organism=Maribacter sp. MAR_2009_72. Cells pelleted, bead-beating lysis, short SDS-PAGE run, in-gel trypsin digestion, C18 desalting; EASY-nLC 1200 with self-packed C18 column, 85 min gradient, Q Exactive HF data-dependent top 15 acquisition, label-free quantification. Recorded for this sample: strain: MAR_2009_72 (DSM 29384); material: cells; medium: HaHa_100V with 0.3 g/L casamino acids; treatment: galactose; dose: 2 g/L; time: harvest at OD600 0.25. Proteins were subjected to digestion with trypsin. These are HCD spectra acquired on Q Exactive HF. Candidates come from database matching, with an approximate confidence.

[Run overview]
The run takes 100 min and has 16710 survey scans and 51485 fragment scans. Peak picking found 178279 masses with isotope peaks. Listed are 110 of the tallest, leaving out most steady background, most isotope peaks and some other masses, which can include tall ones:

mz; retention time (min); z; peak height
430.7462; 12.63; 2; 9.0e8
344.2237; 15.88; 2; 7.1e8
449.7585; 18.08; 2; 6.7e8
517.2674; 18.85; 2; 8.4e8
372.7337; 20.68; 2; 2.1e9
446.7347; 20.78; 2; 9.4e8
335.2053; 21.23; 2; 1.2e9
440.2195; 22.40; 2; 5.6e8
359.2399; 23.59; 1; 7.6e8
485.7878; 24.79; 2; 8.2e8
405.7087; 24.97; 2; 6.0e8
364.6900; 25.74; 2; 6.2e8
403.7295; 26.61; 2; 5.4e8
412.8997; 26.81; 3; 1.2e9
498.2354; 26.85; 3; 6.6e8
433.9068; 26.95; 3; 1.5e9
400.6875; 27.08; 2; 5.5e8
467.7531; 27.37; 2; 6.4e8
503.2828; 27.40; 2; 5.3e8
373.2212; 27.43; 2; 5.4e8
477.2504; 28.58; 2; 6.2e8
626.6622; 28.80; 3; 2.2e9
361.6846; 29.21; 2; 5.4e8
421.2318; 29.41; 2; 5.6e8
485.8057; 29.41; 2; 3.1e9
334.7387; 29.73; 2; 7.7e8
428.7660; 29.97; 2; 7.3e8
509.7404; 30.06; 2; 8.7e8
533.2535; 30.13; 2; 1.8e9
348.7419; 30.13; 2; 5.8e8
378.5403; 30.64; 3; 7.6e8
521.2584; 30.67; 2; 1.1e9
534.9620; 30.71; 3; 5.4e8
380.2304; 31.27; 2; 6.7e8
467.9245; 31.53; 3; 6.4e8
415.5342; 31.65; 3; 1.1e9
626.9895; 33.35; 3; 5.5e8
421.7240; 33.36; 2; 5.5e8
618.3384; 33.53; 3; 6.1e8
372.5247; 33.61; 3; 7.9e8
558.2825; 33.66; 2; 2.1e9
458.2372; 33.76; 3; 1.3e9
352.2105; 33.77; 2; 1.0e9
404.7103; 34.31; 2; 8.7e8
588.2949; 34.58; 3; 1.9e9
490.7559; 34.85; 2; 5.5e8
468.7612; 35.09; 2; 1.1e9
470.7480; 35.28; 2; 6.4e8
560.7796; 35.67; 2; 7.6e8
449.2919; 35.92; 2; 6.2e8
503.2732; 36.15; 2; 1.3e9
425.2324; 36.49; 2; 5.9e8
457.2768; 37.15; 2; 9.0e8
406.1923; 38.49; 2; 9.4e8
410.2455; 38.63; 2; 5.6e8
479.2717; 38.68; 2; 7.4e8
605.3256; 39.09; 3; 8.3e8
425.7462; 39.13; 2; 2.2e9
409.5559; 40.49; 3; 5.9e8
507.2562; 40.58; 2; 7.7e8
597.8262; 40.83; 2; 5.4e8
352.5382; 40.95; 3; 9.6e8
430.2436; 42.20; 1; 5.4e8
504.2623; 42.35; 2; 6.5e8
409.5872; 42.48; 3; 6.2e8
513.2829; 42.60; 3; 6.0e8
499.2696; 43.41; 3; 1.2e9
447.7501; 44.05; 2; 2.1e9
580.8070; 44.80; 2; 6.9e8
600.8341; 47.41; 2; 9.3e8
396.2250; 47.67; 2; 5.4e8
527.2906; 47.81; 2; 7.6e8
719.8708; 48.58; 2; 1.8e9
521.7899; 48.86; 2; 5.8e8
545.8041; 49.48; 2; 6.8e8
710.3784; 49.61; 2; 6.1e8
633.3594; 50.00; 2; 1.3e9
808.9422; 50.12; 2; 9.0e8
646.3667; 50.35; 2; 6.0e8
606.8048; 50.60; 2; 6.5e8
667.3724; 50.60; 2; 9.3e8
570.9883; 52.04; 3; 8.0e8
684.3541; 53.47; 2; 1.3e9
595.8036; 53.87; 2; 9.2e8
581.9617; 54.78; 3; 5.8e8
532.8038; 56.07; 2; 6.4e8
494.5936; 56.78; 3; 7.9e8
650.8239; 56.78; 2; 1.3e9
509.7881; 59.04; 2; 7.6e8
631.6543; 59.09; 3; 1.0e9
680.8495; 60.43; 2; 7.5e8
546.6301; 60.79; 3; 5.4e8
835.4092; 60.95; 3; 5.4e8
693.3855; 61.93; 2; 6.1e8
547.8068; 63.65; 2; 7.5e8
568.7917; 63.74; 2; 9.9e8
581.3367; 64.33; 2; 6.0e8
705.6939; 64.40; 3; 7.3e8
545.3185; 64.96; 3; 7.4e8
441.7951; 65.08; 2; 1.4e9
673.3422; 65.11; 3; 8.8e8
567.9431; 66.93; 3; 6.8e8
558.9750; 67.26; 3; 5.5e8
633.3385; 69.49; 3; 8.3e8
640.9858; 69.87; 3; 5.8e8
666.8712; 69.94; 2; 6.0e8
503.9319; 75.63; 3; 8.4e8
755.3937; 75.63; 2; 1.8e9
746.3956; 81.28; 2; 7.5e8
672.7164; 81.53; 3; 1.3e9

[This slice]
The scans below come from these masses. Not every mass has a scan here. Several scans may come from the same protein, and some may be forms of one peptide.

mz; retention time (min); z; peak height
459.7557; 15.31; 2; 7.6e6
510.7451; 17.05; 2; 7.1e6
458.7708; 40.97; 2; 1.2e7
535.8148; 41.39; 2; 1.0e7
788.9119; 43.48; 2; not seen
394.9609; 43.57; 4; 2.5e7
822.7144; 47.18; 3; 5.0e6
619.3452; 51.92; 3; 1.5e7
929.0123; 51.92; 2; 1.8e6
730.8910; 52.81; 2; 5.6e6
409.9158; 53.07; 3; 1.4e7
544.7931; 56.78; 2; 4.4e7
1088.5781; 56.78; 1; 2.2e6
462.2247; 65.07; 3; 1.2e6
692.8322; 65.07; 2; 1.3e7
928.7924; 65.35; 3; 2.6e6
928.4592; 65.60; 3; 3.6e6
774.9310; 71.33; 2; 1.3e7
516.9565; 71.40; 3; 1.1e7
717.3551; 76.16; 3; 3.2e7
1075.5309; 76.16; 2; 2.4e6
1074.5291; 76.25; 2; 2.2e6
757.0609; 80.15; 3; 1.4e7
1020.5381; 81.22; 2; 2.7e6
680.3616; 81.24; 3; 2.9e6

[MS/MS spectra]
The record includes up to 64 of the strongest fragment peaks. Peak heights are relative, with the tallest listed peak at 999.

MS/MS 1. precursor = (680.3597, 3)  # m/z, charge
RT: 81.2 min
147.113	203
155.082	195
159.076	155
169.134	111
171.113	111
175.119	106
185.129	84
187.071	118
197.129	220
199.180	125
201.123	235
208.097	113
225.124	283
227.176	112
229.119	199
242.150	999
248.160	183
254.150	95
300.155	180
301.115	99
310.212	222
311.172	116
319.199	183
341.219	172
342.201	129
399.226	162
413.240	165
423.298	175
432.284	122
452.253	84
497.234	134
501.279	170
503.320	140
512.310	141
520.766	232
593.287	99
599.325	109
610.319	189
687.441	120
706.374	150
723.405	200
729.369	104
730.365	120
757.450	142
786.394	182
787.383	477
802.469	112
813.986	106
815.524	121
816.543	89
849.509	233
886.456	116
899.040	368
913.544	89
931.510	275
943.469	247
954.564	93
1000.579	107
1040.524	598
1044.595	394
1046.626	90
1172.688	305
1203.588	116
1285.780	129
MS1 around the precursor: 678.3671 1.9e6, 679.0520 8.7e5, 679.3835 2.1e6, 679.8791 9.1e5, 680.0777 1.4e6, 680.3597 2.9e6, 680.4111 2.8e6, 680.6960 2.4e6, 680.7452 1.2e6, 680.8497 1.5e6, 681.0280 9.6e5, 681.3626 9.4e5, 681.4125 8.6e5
Interpreted peaks: 147.113 y1 +K, 452.253 y4 +SFA, 599.325 y5 +F, 730.365 y6 +M, 787.383 y7 +G, 886.456 y8 +V, 943.469 y9 +G, 1040.524 y10 +P, 520.766 y10(2+), 1203.588 y11 +Y, 187.071 b2 +DA, 301.115 b3 +N, 497.234 b5 +PV, 610.319 b6 +I, 723.405 b7 +I, 201.123 y2-17, 706.374 b7-17, 159.076 a2, 254.150 PGV internal, 310.212 PVI internal, 311.172 NPV internal, 423.298 PVII internal, 503.320 IIIY internal
Best match: DANPVIIIYPGVGMFSFAK
P(correct): 0.99

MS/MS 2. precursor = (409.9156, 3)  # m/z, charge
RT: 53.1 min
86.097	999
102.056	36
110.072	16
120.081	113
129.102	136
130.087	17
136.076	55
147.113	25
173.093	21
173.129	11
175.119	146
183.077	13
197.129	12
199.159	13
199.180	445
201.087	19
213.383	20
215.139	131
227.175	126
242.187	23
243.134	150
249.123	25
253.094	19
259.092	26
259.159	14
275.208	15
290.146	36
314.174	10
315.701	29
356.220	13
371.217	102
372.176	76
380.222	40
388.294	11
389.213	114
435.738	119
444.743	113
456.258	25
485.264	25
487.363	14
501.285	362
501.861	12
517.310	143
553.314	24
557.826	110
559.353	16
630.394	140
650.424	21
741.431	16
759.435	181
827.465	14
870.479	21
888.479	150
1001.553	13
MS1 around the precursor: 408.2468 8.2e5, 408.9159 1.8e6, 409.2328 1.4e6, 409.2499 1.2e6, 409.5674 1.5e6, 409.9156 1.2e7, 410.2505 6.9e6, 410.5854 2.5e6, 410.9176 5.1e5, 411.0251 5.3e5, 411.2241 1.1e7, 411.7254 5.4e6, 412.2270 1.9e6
Interpreted peaks: 175.119 y1 +R, 290.146 y2 +D, 389.213 y3 +V, 517.310 y4 +K, 259.159 y4(2+), 630.394 y5 +L, 315.701 y5(2+), 759.435 y6 +E, 380.222 y6(2+), 888.479 y7 +E, 444.743 y7(2+), 501.285 y8(2+) +L, 557.826 y9(2+) +L, 227.175 b2 +LL, 741.431 y6-18, 371.217 y6-18(2+), 435.738 y7-18(2+), 199.180 a2, 215.139 LE-28 internal, 242.187 LK internal, 243.134 LE internal, 259.092 EE internal, 356.220 LLE internal, 372.176 LEE internal, 485.264 LLEE internal, 86.097 immonium L/I, 102.056 immonium E
Best match: LLLEELKVDR
P(correct): 0.99

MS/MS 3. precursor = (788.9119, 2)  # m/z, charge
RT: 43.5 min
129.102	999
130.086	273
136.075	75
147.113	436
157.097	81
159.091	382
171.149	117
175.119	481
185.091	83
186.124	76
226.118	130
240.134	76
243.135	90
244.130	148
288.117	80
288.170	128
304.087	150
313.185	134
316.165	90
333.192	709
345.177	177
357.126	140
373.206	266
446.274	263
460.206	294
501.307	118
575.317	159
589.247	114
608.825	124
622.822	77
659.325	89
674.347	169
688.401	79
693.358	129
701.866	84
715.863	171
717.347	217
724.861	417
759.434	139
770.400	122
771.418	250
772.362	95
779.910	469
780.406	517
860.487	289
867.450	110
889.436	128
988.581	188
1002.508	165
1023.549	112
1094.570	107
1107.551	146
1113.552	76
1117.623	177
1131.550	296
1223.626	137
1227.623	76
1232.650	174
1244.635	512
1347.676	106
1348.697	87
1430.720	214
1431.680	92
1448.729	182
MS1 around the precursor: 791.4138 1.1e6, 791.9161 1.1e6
Interpreted peaks: 147.113 y1 +K, 333.192 y2 +W, 446.274 y3 +L, 575.317 y4 +E, 688.401 y5 +L, 759.434 y6 +A, 860.487 y7 +T, 988.581 y8 +K, 1117.623 y9 +E, 1232.650 y10 +D, 1347.676 y11 +D, 674.347 y11(2+), 1448.729 y12 +T, 724.861 y12(2+), 345.177 b3 +KTD, 460.206 b4 +D, 589.247 b5 +E, 717.347 b6 +K, 889.436 b8 +TA, 1002.508 b9 +L, 1131.550 b10 +E, 1244.635 b11 +L, 622.822 b11(2+), 1430.720 b12 +W, 715.863 b12(2+), 129.102 y1-18, 130.086 y1-17, 316.165 y2-17, 1431.680 y12-17, 1113.552 b10-18, 1227.623 b11-17, 779.910 p-18(2+), 780.406 p-17(2+), 243.135 LE internal, 159.091 immonium W
Best match: KTDDEKTALELWK
P(correct): 0.99

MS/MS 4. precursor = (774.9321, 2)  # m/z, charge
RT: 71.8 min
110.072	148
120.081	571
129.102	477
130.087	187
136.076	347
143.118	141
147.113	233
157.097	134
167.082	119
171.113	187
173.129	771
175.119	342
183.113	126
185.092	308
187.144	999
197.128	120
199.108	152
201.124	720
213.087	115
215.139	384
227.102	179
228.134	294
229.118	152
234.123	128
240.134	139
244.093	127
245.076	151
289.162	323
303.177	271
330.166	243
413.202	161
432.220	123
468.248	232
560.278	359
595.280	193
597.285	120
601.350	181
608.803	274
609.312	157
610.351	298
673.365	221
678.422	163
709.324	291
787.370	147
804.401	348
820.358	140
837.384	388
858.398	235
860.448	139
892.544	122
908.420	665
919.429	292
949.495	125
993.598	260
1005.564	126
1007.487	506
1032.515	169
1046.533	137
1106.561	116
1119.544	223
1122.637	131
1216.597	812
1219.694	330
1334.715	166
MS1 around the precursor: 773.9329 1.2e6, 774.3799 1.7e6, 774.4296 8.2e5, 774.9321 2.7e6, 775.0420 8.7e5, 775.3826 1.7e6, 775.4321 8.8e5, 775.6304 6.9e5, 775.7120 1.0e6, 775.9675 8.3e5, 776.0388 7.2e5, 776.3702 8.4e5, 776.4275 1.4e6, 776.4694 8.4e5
Interpreted peaks: 147.113 y1 +K, 678.422 y6, 892.544 y8 +TL, 993.598 y9 +T, 1122.637 y10 +E, 1219.694 y11 +P, 610.351 y11(2+), 1334.715 y12 +D, 215.139 b2 +TL, 330.166 b3 +D, 129.102 y1-18, 130.087 y1-17, 601.350 y11-18(2+), 197.128 b2-18, 187.144 a2, 120.081 immonium F
Best match: TLDPETTLFVVVSK
P(correct): 0.99

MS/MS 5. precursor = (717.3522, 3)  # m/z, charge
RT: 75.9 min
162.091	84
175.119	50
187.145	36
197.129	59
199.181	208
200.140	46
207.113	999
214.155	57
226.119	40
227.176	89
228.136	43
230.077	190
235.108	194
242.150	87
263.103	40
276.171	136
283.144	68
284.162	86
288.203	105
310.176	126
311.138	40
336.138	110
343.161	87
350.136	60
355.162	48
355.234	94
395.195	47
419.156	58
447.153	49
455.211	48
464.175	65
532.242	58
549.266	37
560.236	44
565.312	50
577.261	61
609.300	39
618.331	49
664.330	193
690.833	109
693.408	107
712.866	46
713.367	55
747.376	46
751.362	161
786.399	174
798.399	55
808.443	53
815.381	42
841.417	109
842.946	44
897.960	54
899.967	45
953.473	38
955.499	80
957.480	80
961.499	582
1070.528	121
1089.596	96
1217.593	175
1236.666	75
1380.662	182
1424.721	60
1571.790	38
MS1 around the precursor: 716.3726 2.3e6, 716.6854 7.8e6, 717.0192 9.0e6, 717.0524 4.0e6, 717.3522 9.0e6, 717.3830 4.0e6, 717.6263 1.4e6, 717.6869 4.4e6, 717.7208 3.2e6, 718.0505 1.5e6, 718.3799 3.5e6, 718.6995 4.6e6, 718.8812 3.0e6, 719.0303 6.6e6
Interpreted peaks: 310.176 y2 +YK, 664.330 y5 +PQE, 751.362 y6 +S, 961.499 y8 +PI, 1089.596 y9 +K, 1236.666 y10 +F, 1424.721 y12 +GM, 712.866 y12(2+), 1571.790 y13 +F, 786.399 y13(2+), 842.946 y14(2+) +I, 899.967 y15(2+) +N, 957.480 y16(2+) +D, 235.108 b2 +SF, 350.136 b3 +D, 464.175 b4 +N, 577.261 b5 +I, 549.266 y4-18, 447.153 b4-17, 560.236 b5-17, 1380.662 b12-17, 690.833 b12-17(2+), 207.113 a2, 200.140 NI-28 internal, 226.119 PQ internal, 228.136 NI internal, 230.077 DN internal, 263.103 FD internal, 276.171 FK internal, 336.138 FGM internal, 343.161 DNI internal, 355.162 PQE internal, 713.367 y12(2+) M+1
Best match: SFDNIFGMFKPISPQEYK at M+2
P(correct): 0.99

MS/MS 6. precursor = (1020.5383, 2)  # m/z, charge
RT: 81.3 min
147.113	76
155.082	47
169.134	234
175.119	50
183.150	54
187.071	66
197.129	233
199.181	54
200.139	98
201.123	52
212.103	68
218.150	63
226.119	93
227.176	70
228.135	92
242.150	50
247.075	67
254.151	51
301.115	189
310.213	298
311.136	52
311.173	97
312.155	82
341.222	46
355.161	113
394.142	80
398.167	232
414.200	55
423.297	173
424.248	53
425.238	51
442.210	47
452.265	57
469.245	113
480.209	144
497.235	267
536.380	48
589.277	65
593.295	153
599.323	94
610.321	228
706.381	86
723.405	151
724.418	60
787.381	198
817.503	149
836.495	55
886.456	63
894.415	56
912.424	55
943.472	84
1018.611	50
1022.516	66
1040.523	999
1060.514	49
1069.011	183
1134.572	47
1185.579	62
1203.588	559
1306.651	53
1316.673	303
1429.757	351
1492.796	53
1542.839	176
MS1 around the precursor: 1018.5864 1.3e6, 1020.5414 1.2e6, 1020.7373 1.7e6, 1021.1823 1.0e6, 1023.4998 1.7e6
Interpreted peaks: 147.113 y1 +K, 218.150 y2 +A, 599.323 y5 +FSF, 787.381 y7 +GM, 886.456 y8 +V, 943.472 y9 +G, 1040.523 y10 +P, 1203.588 y11 +Y, 1316.673 y12 +I, 1429.757 y13 +I, 1542.839 y14 +I, 187.071 b2 +DA, 301.115 b3 +N, 398.167 b4 +P, 497.235 b5 +V, 610.321 b6 +I, 723.405 b7 +I, 836.495 b8 +I, 200.139 y2-18, 201.123 y2-17, 1022.516 y10-18, 1185.579 y11-18, 480.209 b5-17, 593.295 b6-17, 706.381 b7-17, 155.082 PG internal, 169.134 PV-28 internal, 197.129 PV internal, 199.181 II-28 internal, 212.103 NP internal, 227.176 II internal, 254.151 PGV internal, 310.213 PVI internal, 311.173 NPV internal, 423.297 PVII internal, 442.210 PGVGM internal, 536.380 PVIII internal, 589.277 PGVGMF internal
Best match: DANPVIIIYPGVGMFSFAK at M+1
P(correct): 0.99

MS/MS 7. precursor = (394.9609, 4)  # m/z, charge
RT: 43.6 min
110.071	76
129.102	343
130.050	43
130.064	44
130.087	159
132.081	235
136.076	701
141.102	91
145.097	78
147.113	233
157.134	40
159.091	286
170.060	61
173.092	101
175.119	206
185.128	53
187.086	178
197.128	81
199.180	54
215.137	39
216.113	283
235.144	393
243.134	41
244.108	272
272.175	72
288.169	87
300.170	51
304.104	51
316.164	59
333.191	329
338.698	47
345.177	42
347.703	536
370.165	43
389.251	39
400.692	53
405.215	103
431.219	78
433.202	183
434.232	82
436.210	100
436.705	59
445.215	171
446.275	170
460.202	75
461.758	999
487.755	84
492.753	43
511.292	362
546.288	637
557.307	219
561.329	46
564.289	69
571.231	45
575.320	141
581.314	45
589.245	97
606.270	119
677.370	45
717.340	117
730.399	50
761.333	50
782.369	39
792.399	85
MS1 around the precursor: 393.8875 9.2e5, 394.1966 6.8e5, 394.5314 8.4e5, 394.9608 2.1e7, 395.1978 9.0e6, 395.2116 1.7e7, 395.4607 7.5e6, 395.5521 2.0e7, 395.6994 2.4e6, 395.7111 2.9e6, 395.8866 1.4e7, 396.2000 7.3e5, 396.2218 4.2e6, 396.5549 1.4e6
Same neutral mass as scan 3, at another charge and at about the same time. Recurring here: scan 3's b3, b4, b5, b6, y1, y2, y3 and y4.
Interpreted peaks: 147.113 y1 +K, 333.191 y2 +W, 446.275 y3 +L, 575.320 y4 +E, 345.177 b3 +KTD, 173.092 b3(2+), 460.202 b4 +D, 589.245 b5 +E, 717.340 b6 +K, 445.215 b8(2+) +TA, 129.102 y1-18, 130.087 y1-17, 316.164 y2-17, 557.307 y4-18, 571.231 b5-18, 400.692 b7-18(2+), 436.210 b8-18(2+), 436.705 b8-17(2+), 492.753 b9-18(2+), 159.091 immonium W
Best match: KTDDEKTALELWK
P(correct): 0.99

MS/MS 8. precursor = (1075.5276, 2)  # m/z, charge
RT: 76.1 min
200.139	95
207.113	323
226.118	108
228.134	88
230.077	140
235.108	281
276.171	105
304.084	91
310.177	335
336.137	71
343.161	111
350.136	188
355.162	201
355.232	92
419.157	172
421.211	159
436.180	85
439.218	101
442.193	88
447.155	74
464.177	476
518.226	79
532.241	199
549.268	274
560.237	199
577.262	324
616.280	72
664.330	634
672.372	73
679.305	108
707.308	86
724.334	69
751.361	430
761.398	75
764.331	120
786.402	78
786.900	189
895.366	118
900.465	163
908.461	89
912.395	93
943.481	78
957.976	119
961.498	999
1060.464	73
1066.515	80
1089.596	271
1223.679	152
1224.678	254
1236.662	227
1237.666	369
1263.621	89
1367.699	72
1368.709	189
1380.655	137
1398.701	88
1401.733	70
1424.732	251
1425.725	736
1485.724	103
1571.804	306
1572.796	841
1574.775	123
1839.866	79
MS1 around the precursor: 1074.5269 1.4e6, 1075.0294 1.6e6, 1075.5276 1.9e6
Interpreted peaks: 310.177 y2 +YK, 439.218 y3 +E, 664.330 y5 +PQ, 751.361 y6 +S, 961.498 y8 +PI, 1089.596 y9 +K, 1236.662 y10 +F, 1367.699 y11 +M, 1424.732 y12 +G, 1571.804 y13 +F, 786.402 y13(2+), 235.108 b2 +SF, 350.136 b3 +D, 464.177 b4 +N, 577.262 b5 +I, 724.334 b6 +F, 912.395 b8 +GM, 421.211 y3-18, 549.268 y4-18, 943.481 y8-18, 447.155 b4-17, 560.237 b5-17, 707.308 b6-17, 764.331 b7-17, 895.366 b8-17, 1380.655 b12-17, 207.113 a2, 436.180 a4, 200.139 NI-28 internal, 226.118 PQ internal, 228.134 NI internal, 230.077 DN internal, 276.171 FK internal, 336.137 FGM internal, 343.161 DNI internal, 355.162 PQE internal, 442.193 SPQE internal, 518.226 PQEY internal, 786.900 y13(2+) M+1, 1237.666 y10 M+1, 1368.709 y11 M+1, 1425.725 y12 M+1, 1572.796 y13 M+1
Best match: SFDNIFGMFKPISPQEYK at M+2
P(correct): 0.99

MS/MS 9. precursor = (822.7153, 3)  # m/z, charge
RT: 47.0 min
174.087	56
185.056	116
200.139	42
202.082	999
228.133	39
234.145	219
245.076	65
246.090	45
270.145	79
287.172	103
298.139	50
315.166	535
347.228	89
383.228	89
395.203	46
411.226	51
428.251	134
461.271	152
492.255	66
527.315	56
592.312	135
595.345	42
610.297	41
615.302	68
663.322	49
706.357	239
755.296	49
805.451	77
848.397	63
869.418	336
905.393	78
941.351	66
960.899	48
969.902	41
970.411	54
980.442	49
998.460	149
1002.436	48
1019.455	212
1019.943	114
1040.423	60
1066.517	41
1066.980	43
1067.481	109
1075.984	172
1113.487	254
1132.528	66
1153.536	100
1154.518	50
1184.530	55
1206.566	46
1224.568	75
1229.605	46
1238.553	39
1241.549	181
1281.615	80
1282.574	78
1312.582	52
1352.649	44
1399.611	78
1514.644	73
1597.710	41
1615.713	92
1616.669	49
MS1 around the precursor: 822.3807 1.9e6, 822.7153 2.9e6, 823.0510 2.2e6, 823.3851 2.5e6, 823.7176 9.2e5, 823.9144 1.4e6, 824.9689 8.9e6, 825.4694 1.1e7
Interpreted peaks: 234.145 y2 +SK, 347.228 y3 +L, 461.271 y4 +N, 592.312 y5 +M, 706.357 y6 +N, 869.418 y7 +Y, 998.460 y8 +E, 1113.487 y9 +D, 1184.530 y10 +A, 1241.549 y11 +G, 1312.582 y12 +A, 1399.611 y13 +S, 1514.644 y14 +D, 905.393 y17(2+) +GHT, 969.902 y18(2+) +E, 1019.455 y19(2+) +V, 1075.984 y20(2+) +L, 1132.528 y21(2+) +I, 202.082 b2 +SN, 315.166 b3 +I, 428.251 b4 +L, 527.315 b5 +V, 1066.517 b10, 1153.536 b11 +S, 1281.615 b13 +AG, 1352.649 b14 +A, 980.442 y8-18, 960.899 y18-18(2+), 1066.980 y20-18(2+), 1067.481 y20-17(2+), 185.056 b2-17, 298.139 b3-17, 411.226 b4-17, 1206.566 b12-18, 174.087 a2, 287.172 a3, 200.139 NI-28 internal, 228.133 NI internal, 245.076 DE internal, 246.090 NM internal, 970.411 y18(2+) M+1
Best match: SNILVEGHTDSAGADEYNMNLSK at M+1
P(correct): 0.99

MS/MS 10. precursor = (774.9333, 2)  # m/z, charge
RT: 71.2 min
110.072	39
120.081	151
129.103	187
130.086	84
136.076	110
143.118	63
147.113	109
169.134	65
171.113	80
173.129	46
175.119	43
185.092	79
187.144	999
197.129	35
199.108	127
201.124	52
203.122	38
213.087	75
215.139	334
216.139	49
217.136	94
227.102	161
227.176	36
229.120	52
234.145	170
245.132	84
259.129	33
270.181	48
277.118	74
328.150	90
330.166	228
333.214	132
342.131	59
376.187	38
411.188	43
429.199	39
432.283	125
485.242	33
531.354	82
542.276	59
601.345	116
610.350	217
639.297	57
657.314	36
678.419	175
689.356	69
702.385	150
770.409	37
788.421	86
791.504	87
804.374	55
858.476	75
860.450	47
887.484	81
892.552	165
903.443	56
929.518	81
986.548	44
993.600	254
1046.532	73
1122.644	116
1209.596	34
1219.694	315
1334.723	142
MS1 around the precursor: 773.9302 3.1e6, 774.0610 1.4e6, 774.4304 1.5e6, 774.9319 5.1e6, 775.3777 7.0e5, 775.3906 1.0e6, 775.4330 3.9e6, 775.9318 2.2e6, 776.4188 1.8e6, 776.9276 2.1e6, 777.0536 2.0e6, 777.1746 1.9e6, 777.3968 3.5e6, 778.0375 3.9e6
The same precursor as scan 4. The peaks in common include scan 4's y1, y6, y8, y9, y10, y11, y11(2+) and y12.
Interpreted peaks: 147.113 y1 +K, 234.145 y2 +S, 333.214 y3 +V, 432.283 y4 +V, 531.354 y5 +V, 678.419 y6 +F, 791.504 y7 +L, 892.552 y8 +T, 993.600 y9 +T, 1122.644 y10 +E, 1219.694 y11 +P, 610.350 y11(2+), 1334.723 y12 +D, 215.139 b2 +TL, 330.166 b3 +D, 657.314 b6 +PET, 129.103 y1-18, 130.086 y1-17, 601.345 y11-18(2+), 197.129 b2-18, 639.297 b6-18, 187.144 a2, 185.092 DP-28 internal, 199.108 PE-28 internal, 201.124 LD-28 internal, 213.087 DP internal, 227.102 PE internal, 229.120 LD internal, 328.150 PET internal, 342.131 DPE internal, 429.199 PETT internal, 689.356 PETTLF internal, 120.081 immonium F
Best match: TLDPETTLFVVVSK
P(correct): 0.99

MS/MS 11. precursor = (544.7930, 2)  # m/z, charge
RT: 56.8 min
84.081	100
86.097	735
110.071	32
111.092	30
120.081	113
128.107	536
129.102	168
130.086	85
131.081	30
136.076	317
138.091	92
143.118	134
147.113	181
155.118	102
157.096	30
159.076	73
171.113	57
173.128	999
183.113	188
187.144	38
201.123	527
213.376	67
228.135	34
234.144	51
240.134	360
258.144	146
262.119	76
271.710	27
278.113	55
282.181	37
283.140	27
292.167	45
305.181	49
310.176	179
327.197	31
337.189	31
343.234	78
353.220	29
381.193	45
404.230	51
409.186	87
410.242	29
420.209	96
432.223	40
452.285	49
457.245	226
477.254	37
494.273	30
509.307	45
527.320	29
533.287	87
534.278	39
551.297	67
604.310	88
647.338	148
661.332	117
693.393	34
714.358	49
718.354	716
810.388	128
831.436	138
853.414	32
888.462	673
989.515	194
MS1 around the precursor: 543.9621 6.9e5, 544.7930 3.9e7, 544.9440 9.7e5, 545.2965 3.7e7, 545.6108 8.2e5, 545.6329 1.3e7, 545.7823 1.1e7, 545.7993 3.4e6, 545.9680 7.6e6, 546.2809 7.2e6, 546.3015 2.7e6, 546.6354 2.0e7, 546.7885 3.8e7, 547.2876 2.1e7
Interpreted peaks: 147.113 y1 +K, 310.176 y2 +Y, 457.245 y3 +F, 604.310 y4 +F, 661.332 y5 +G, 718.354 y6 +G, 831.436 y7 +L, 888.462 y8 +G, 989.515 y9 +T, 201.123 b2 +VT, 258.144 b3 +G, 129.102 y1-18, 130.086 y1-17, 292.167 y2-18, 183.113 b2-18, 240.134 b3-18, 353.220 b4-18, 410.242 b5-18, 173.128 a2, 131.081 TG-28 internal, 143.118 GL-28 internal, 159.076 TG internal, 171.113 GL internal, 228.135 GLG internal, 262.119 GGF internal, 409.186 GGFF internal, 84.081 immonium K-17, 86.097 immonium L/I, 120.081 immonium F, 136.076 immonium Y
Best match: VTGLGGFFYK
P(correct): 0.99

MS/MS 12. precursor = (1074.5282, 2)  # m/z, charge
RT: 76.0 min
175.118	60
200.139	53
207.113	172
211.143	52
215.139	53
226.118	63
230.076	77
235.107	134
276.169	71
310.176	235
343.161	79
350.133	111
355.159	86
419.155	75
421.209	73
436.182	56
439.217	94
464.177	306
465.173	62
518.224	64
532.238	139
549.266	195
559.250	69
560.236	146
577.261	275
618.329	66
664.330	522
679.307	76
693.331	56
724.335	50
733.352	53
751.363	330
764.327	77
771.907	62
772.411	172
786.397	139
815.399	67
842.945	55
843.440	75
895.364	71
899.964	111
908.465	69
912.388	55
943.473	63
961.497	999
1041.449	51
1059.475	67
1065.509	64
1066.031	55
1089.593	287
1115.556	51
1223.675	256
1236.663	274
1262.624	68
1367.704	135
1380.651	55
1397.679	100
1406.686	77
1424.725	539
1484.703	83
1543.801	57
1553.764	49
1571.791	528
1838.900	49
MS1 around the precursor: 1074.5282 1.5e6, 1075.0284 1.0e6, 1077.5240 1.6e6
Interpreted peaks: 310.176 y2 +YK, 439.217 y3 +E, 664.330 y5 +PQ, 751.363 y6 +S, 961.497 y8 +PI, 1089.593 y9 +K, 1236.663 y10 +F, 1367.704 y11 +M, 1424.725 y12 +G, 1571.791 y13 +F, 786.397 y13(2+), 842.945 y14(2+) +I, 899.964 y15(2+) +N, 235.107 b2 +SF, 350.133 b3 +D, 464.177 b4 +N, 577.261 b5 +I, 724.335 b6 +F, 912.388 b8 +GM, 1397.679 b12, 421.209 y3-18, 549.266 y4-18, 733.352 y6-18, 1553.764 y13-18, 559.250 b5-18, 560.236 b5-17, 764.327 b7-17, 895.364 b8-17, 1041.449 b9-18, 1380.651 b12-17, 207.113 a2, 436.182 a4, 1065.509 p-18(2+), 211.143 PI internal, 226.118 PQ internal, 230.076 DN internal, 276.169 FK internal, 343.161 DNI internal, 355.159 PQE internal, 518.224 PQEY internal, 843.440 y14(2+) M+1
Best match: SFDNIFGMFKPISPQEYK
P(correct): 0.99

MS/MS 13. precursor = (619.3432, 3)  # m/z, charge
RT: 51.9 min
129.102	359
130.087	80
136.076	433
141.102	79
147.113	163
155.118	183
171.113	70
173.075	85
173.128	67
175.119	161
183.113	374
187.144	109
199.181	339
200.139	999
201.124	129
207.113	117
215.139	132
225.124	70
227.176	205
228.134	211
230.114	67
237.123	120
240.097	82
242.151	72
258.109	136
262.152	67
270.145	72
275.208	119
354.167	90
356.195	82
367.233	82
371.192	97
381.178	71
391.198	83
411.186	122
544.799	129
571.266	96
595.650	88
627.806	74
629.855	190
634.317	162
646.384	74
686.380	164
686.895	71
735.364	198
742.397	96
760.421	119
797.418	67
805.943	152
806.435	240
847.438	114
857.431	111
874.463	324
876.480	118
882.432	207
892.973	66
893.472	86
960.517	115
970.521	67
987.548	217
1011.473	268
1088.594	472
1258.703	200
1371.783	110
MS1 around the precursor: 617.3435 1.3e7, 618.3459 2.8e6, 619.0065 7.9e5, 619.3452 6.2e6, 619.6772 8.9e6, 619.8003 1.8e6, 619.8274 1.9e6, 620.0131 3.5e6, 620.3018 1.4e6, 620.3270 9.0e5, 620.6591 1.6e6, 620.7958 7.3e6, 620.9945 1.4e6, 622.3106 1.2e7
Interpreted peaks: 147.113 y1 +K, 275.208 y2 +K, 646.384 y5 +EEL, 760.421 y6 +N, 874.463 y7 +N, 987.548 y8 +L, 1088.594 y9 +T, 544.799 y9(2+), 1258.703 y11 +GL, 629.855 y11(2+), 1371.783 y12 +L, 228.134 b2 +NL, 356.195 b3 +Q, 129.102 y1-18, 130.087 y1-17, 857.431 y7-17, 970.521 y8-17, 805.943 y14-18(2+), 806.435 y14-17(2+), 200.139 a2, 171.113 LG internal, 187.144 LT-28 internal, 215.139 LT internal, 230.114 QE-28 internal, 240.097 QE-18 internal, 242.151 LQ internal, 258.109 QE internal, 371.192 LQE internal
Best match: NLQELGLTLNNEELKK
P(correct): 0.99

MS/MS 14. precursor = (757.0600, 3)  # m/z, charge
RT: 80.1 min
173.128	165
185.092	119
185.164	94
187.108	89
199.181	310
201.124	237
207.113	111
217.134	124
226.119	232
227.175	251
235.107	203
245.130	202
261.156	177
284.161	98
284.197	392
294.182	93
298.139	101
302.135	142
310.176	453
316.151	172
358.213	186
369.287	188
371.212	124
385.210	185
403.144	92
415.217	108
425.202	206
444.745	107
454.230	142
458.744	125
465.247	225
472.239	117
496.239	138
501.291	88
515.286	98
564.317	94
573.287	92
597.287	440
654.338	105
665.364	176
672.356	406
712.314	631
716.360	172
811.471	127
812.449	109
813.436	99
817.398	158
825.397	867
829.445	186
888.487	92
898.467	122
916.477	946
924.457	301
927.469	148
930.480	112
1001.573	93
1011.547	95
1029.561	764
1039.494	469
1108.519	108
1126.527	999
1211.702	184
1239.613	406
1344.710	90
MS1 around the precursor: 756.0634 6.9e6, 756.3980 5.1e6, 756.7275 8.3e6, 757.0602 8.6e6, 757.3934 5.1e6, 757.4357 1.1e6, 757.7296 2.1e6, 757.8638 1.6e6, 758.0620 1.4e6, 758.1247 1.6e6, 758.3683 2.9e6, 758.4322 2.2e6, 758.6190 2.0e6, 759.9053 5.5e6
Interpreted peaks: 310.176 y2 +YK, 425.202 y3 +D, 496.239 y4 +A, 597.287 y5 +T, 712.314 y6 +D, 825.397 y7 +L, 924.457 y8 +V, 1039.494 y9 +D, 1126.527 y10 +S, 1239.613 y11 +I, 201.124 b2 +VT, 672.356 b6, 385.210 b7(2+) +P, 916.477 b8 +F, 458.744 b8(2+), 1029.561 b9 +I, 515.286 b9(2+), 1344.710 b12 +ISD, 454.230 y8-17(2+), 1108.519 y10-18, 654.338 b6-18, 898.467 b8-18, 1011.547 b9-18, 173.128 a2, 888.487 a8, 1001.573 a9, 199.181 II-28 internal, 217.134 PF-28 internal, 227.175 II internal, 245.130 PF internal, 298.139 ISD-18 internal, 302.135 SDV internal, 316.151 ISD internal, 358.213 LPF internal, 403.144 DTAD internal, 415.217 ISDV internal, 472.239 KDDL internal
Best match: VTKDDLPFIISDVLDTADYK at M+1
P(correct): 0.99

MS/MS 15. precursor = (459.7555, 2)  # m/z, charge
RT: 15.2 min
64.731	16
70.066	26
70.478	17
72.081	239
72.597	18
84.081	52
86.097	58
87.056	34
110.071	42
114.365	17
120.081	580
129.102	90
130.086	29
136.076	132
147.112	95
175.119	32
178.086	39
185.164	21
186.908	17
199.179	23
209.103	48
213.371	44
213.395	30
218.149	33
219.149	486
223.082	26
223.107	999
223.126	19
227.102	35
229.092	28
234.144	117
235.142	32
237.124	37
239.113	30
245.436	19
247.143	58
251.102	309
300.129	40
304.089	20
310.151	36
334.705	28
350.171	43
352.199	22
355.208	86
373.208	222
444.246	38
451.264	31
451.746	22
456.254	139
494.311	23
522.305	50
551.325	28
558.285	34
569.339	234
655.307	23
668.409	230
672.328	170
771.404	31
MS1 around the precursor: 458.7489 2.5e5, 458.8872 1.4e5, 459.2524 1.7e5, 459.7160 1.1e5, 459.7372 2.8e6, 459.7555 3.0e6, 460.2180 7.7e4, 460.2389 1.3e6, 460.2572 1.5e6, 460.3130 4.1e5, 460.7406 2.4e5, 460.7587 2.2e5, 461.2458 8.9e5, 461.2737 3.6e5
Interpreted peaks: 147.112 y1 +K, 218.149 y2 +A, 355.208 y3 +H, 456.254 y4 +T, 569.339 y5 +L, 668.409 y6 +V, 334.705 y6(2+), 251.102 b2 +SY, 350.171 b3 +V, 129.102 y1-18, 130.086 y1-17, 551.325 y5-18, 223.107 a2, 209.103 HA internal, 239.113 TH internal, 310.151 THA internal, 352.199 LTH internal, 451.264 VLTH internal, 72.081 immonium V, 84.081 immonium K-17, 86.097 immonium L/I, 110.071 immonium H, 136.076 immonium Y
Best match: SYVLTHAK
P(correct): 0.99
Probable second peptide in the scan: FVNNAPEK (2+), giving 247.143 b2, 373.208 y3, 444.246 y4, 558.285 y5, 672.328 y6

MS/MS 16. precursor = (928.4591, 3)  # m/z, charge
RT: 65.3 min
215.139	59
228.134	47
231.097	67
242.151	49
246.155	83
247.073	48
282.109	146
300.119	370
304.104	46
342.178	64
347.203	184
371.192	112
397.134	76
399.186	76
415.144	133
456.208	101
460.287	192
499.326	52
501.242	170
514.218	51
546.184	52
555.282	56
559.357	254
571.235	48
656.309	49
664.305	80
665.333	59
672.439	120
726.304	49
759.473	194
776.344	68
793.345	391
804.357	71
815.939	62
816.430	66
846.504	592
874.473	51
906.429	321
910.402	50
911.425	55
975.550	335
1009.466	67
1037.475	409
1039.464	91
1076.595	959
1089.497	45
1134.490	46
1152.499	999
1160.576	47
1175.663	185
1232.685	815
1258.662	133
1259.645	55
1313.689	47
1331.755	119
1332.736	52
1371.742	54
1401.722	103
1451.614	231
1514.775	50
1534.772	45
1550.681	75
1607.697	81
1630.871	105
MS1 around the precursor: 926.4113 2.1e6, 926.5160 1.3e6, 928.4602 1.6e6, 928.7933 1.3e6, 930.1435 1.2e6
Interpreted peaks: 246.155 y2 +AR, 347.203 y3 +T, 460.287 y4 +L, 559.357 y5 +V, 672.439 y6 +I, 759.473 y7 +S, 846.504 y8 +S, 975.550 y9 +E, 1076.595 y10 +T, 1175.663 y11 +V, 1232.685 y12 +G, 1331.755 y13 +V, 1630.871 y16 +PSD, 815.939 y16(2+), 501.242 b4, 664.305 b5 +Y, 793.345 b6 +E, 906.429 b7 +I, 1037.475 b8 +M, 1152.499 b9 +D, 1451.614 b12 +PSD, 726.304 b12(2+), 1550.681 b13 +V, 1607.697 b14 +G, 804.357 b14(2+), 1134.490 b9-18, 215.139 LT internal, 231.097 ET internal, 247.073 MD internal, 282.109 DPS-18 internal, 300.119 DPS internal, 371.192 DVGV internal, 399.186 PSDV internal, 415.144 DPSD internal, 456.208 PSDVG internal
Best match: NRETYEIMDPSDVGVTESSIVLTAR at M+1
P(correct): 0.99

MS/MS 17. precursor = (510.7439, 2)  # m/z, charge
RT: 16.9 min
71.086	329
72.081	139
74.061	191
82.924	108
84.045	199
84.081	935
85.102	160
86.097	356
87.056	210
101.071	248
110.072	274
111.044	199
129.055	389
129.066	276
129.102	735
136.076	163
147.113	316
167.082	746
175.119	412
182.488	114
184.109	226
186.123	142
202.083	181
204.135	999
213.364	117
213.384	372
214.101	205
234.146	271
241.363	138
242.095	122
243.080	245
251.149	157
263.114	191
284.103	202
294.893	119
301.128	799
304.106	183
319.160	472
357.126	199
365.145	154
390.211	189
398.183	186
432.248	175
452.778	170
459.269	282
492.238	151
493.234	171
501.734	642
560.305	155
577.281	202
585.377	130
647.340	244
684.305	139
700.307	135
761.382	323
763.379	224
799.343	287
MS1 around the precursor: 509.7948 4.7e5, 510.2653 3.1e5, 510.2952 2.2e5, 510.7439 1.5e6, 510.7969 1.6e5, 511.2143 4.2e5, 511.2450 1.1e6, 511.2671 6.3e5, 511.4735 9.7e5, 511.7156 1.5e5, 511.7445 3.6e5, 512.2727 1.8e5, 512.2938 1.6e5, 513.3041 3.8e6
Interpreted peaks: 147.113 y1 +K, 204.135 y2 +G, 319.160 y3 +D, 432.248 y4 +L, 560.305 y5 +Q, 647.340 y6 +S, 761.382 y7 +N, 129.102 y1-18, 186.123 y2-18, 242.095 b2-18, 243.080 b2-17, 357.126 b3-17, 684.305 b6-18, 799.343 b7-18, 101.071 a1, 501.734 p-18(2+), 84.045 immonium Q-17, 84.081 immonium K-17, 86.097 immonium L/I, 87.056 immonium N
Best match: QMNSQLDGK
P(correct): 0.99

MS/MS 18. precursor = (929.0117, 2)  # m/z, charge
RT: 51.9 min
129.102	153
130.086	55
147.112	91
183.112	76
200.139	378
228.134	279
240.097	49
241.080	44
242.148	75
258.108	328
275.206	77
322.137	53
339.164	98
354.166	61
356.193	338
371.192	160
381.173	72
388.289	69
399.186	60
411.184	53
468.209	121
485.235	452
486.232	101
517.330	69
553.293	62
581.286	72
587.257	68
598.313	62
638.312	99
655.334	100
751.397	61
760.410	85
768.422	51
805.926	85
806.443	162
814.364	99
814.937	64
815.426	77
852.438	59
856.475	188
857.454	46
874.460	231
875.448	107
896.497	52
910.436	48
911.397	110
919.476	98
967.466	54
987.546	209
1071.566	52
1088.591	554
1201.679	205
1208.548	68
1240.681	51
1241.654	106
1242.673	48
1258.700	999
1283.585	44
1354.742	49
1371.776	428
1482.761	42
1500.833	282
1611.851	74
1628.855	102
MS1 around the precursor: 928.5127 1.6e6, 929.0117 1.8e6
Interpreted peaks: 147.112 y1 +K, 275.206 y2 +K, 388.289 y3 +L, 517.330 y4 +E, 760.410 y6 +NE, 874.460 y7 +N, 987.546 y8 +L, 1088.591 y9 +T, 1201.679 y10 +L, 1258.700 y11 +G, 1371.776 y12 +L, 1500.833 y13 +E, 1628.855 y14 +Q, 814.937 y14(2+), 228.134 b2 +NL, 356.193 b3 +Q, 485.235 b4 +E, 598.313 b5 +L, 655.334 b6 +G, 768.422 b7 +L, 129.102 y1-18, 130.086 y1-17, 1071.566 y9-17, 1240.681 y11-18, 1241.654 y11-17, 1354.742 y12-17, 1611.851 y14-17, 805.926 y14-18(2+), 806.443 y14-17(2+), 339.164 b3-17, 468.209 b4-17, 581.286 b5-17, 638.312 b6-17, 751.397 b7-17, 852.438 b8-17, 200.139 a2, 240.097 QE-18 internal, 242.148 LQ internal, 258.108 QE internal, 371.192 LQE internal
Best match: NLQELGLTLNNEELKK at M+1
P(correct): 0.90

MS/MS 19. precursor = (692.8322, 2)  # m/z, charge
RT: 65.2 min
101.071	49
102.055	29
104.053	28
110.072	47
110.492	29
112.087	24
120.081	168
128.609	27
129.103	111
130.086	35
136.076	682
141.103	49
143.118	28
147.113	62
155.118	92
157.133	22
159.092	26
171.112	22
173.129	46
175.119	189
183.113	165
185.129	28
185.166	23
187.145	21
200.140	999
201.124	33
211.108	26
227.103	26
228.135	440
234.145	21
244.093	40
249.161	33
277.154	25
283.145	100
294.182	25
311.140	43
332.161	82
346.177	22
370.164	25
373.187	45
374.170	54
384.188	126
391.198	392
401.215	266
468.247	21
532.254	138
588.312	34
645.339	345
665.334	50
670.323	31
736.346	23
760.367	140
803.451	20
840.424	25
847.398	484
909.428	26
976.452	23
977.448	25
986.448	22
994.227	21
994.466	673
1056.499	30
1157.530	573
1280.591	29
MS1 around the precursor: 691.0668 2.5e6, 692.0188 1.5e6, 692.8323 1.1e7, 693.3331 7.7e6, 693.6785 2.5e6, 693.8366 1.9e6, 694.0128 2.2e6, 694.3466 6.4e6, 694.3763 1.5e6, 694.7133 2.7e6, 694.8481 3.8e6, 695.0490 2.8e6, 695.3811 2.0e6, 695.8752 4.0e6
Interpreted peaks: 175.119 y1 +R, 401.215 y3 +PE, 532.254 y4 +M, 645.339 y5 +L, 760.367 y6 +D, 847.398 y7 +S, 994.466 y8 +F, 1157.530 y9 +Y, 228.135 b2 +NL, 391.198 b3 +Y, 384.188 y3-17, 976.452 y8-18, 977.448 y8-17, 211.108 b2-17, 373.187 b3-18, 374.170 b3-17, 200.140 a2, 227.103 PE internal, 249.161 LY-28 internal, 277.154 LY internal, 283.145 YF-28 internal, 311.140 YF internal, 102.055 immonium E, 104.053 immonium M, 112.087 immonium R-17, 120.081 immonium F, 136.076 immonium Y
Best match: NLYFSDLMPER
P(correct): 0.99

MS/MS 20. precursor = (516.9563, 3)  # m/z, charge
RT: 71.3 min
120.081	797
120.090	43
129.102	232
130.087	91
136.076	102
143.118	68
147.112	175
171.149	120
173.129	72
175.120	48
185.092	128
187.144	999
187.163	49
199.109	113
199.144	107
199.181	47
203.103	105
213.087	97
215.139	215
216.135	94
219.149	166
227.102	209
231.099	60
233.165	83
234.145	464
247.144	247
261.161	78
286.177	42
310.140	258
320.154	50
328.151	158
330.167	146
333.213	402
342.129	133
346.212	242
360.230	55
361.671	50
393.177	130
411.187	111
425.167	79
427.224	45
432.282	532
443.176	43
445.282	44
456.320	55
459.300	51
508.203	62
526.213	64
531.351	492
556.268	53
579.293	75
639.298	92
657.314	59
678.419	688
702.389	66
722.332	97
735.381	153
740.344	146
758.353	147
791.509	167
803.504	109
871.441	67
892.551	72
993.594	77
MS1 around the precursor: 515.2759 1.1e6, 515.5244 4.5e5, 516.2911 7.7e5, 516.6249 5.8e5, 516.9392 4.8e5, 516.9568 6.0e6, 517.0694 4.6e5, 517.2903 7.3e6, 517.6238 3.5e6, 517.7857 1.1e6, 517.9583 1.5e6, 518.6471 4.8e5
Same neutral mass as scan 4, in a different charge state and at about the same time. Shared peaks include that scan's b2, b3, y1, y6, y8 and y9.
Interpreted peaks: 147.112 y1 +K, 234.145 y2 +S, 333.213 y3 +V, 432.282 y4 +V, 531.351 y5 +V, 678.419 y6 +F, 791.509 y7 +L, 892.551 y8 +T, 993.594 y9 +T, 215.139 b2 +TL, 330.167 b3 +D, 427.224 b4 +P, 556.268 b5 +E, 657.314 b6 +T, 758.353 b7 +T, 871.441 b8 +L, 129.102 y1-18, 130.087 y1-17, 216.135 y2-18, 639.298 b6-18, 740.344 b7-18, 187.144 a2, 171.149 VV-28 internal, 185.092 DP-28 internal, 199.109 PE-28 internal, 199.144 VV internal, 203.103 TT internal, 213.087 DP internal, 219.149 FV-28 internal, 227.102 PE internal, 231.099 ET internal, 233.165 LF-28 internal, 247.144 FV internal, 261.161 LF internal, 286.177 VVS internal, 310.140 PET-18 internal, 328.151 PET internal, 342.129 DPE internal, 346.212 FVV internal, 360.230 LFV internal, 443.176 DPET internal, 445.282 FVVV internal, 459.300 LFVV internal, 120.081 immonium F
Best match: TLDPETTLFVVVSK
P(correct): 0.99

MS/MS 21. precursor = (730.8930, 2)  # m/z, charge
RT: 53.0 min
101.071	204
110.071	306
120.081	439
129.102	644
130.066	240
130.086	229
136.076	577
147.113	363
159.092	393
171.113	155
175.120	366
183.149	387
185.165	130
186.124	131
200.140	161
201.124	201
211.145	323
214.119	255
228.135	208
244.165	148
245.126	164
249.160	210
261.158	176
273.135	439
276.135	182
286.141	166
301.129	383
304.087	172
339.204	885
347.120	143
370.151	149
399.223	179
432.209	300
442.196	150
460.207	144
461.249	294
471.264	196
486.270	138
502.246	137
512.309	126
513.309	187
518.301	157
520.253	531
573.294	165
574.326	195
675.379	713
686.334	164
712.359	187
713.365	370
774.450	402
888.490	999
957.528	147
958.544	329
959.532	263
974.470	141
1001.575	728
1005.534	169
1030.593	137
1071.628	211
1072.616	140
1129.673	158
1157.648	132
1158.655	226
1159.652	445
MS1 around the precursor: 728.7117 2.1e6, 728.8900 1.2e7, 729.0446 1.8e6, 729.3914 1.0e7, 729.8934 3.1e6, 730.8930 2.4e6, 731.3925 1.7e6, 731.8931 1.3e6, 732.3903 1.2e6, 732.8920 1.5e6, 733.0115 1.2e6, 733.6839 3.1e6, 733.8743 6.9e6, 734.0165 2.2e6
Interpreted peaks: 175.120 y1 +R, 461.249 y4 +TAN, 574.326 y5 +I, 675.379 y6 +T, 774.450 y7 +V, 888.490 y8 +N, 1001.575 y9 +L, 347.120 b4, 460.207 b5 +L, 573.294 b6 +L, 442.196 b5-18, 432.209 a5, 286.141 DGL internal, 399.223 DGLL internal
Best match: SSDGLLNVTITANR
P(correct): 0.90

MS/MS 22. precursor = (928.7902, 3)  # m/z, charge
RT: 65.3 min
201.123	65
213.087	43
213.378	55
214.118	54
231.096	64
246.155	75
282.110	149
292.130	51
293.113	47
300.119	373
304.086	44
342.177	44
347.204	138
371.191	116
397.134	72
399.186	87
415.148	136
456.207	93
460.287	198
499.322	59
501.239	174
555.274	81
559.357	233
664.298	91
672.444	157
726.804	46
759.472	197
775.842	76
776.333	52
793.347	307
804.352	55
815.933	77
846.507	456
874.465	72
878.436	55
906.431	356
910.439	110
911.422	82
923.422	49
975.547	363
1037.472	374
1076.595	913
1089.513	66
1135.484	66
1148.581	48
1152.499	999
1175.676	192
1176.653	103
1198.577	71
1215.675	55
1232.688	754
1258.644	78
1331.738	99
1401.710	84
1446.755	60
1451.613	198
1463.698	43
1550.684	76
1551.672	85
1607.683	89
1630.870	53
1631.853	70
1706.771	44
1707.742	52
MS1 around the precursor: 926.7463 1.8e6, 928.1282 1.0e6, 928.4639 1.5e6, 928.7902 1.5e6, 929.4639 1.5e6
Interpreted peaks: 246.155 y2 +AR, 347.204 y3 +T, 460.287 y4 +L, 559.357 y5 +V, 672.444 y6 +I, 759.472 y7 +S, 846.507 y8 +S, 975.547 y9 +E, 1076.595 y10 +T, 1175.676 y11 +V, 1232.688 y12 +G, 1331.738 y13 +V, 1630.870 y16 +PSD, 815.933 y16(2+), 501.239 b4, 664.298 b5 +Y, 793.347 b6 +E, 906.431 b7 +I, 1037.472 b8 +M, 1152.499 b9 +D, 1451.613 b12 +PSD, 1550.684 b13 +V, 775.842 b13(2+), 1607.683 b14 +G, 804.352 b14(2+), 1706.771 b15 +V, 1135.484 b9-17, 878.436 a7, 201.123 VT internal, 213.087 DP internal, 231.096 ET internal, 282.110 DPS-18 internal, 293.113 YE internal, 300.119 DPS internal, 371.191 DVGV internal, 399.186 PSDV internal, 415.148 DPSD internal, 456.207 PSDVG internal, 555.274 PSDVGV internal
Best match: NRETYEIMDPSDVGVTESSIVLTAR at M+2
P(correct): 0.99

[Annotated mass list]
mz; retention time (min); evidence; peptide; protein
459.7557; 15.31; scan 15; SYVLTHAK; D-citramalate synthase (A0ABY0UGB2)
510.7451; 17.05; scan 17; QMNSQLDGK; -
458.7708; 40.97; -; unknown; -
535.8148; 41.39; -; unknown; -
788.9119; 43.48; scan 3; KTDDEKTALELWK; -
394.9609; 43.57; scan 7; KTDDEKTALELWK; -
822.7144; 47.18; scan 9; SNILVEGHTDSAGADEYNMNLSK at M+1; -
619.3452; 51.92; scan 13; NLQELGLTLNNEELKK; D-citramalate synthase (A0ABY0UGB2)
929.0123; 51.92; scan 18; NLQELGLTLNNEELKK at M+1; D-citramalate synthase (A0ABY0UGB2)
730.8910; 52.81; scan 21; SSDGLLNVTITANR; -
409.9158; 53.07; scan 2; LLLEELKVDR; D-citramalate synthase (A0ABY0UGB2)
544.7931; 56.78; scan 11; VTGLGGFFYK; -
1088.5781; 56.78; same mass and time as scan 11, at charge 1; VTGLGGFFYK; -
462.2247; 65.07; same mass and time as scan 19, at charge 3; NLYFSDLMPER; D-citramalate synthase (A0ABY0UGB2)
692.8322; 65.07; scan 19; NLYFSDLMPER; D-citramalate synthase (A0ABY0UGB2)
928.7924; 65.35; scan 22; NRETYEIMDPSDVGVTESSIVLTAR at M+2; -
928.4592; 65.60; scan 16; NRETYEIMDPSDVGVTESSIVLTAR at M+1; -
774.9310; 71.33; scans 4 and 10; TLDPETTLFVVVSK; -
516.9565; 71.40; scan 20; TLDPETTLFVVVSK; -
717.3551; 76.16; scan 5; SFDNIFGMFKPISPQEYK at M+2; -
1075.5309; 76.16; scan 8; SFDNIFGMFKPISPQEYK at M+2; -
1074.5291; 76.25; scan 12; SFDNIFGMFKPISPQEYK; -
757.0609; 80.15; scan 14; VTKDDLPFIISDVLDTADYK at M+1; D-citramalate synthase (A0ABY0UGB2)
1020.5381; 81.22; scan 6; DANPVIIIYPGVGMFSFAK at M+1; -
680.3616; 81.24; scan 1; DANPVIIIYPGVGMFSFAK; -

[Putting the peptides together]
- Scans 2, 13, 14, 15, 18 and 19: 5 peptides of D-citramalate synthase (SAMN05192545_1761, A0ABY0UGB2, Maribacter dokdonensis). These scans cover residues 42-51, 316-326, 347-362, 377-396 and 403-410 of its 512 residues.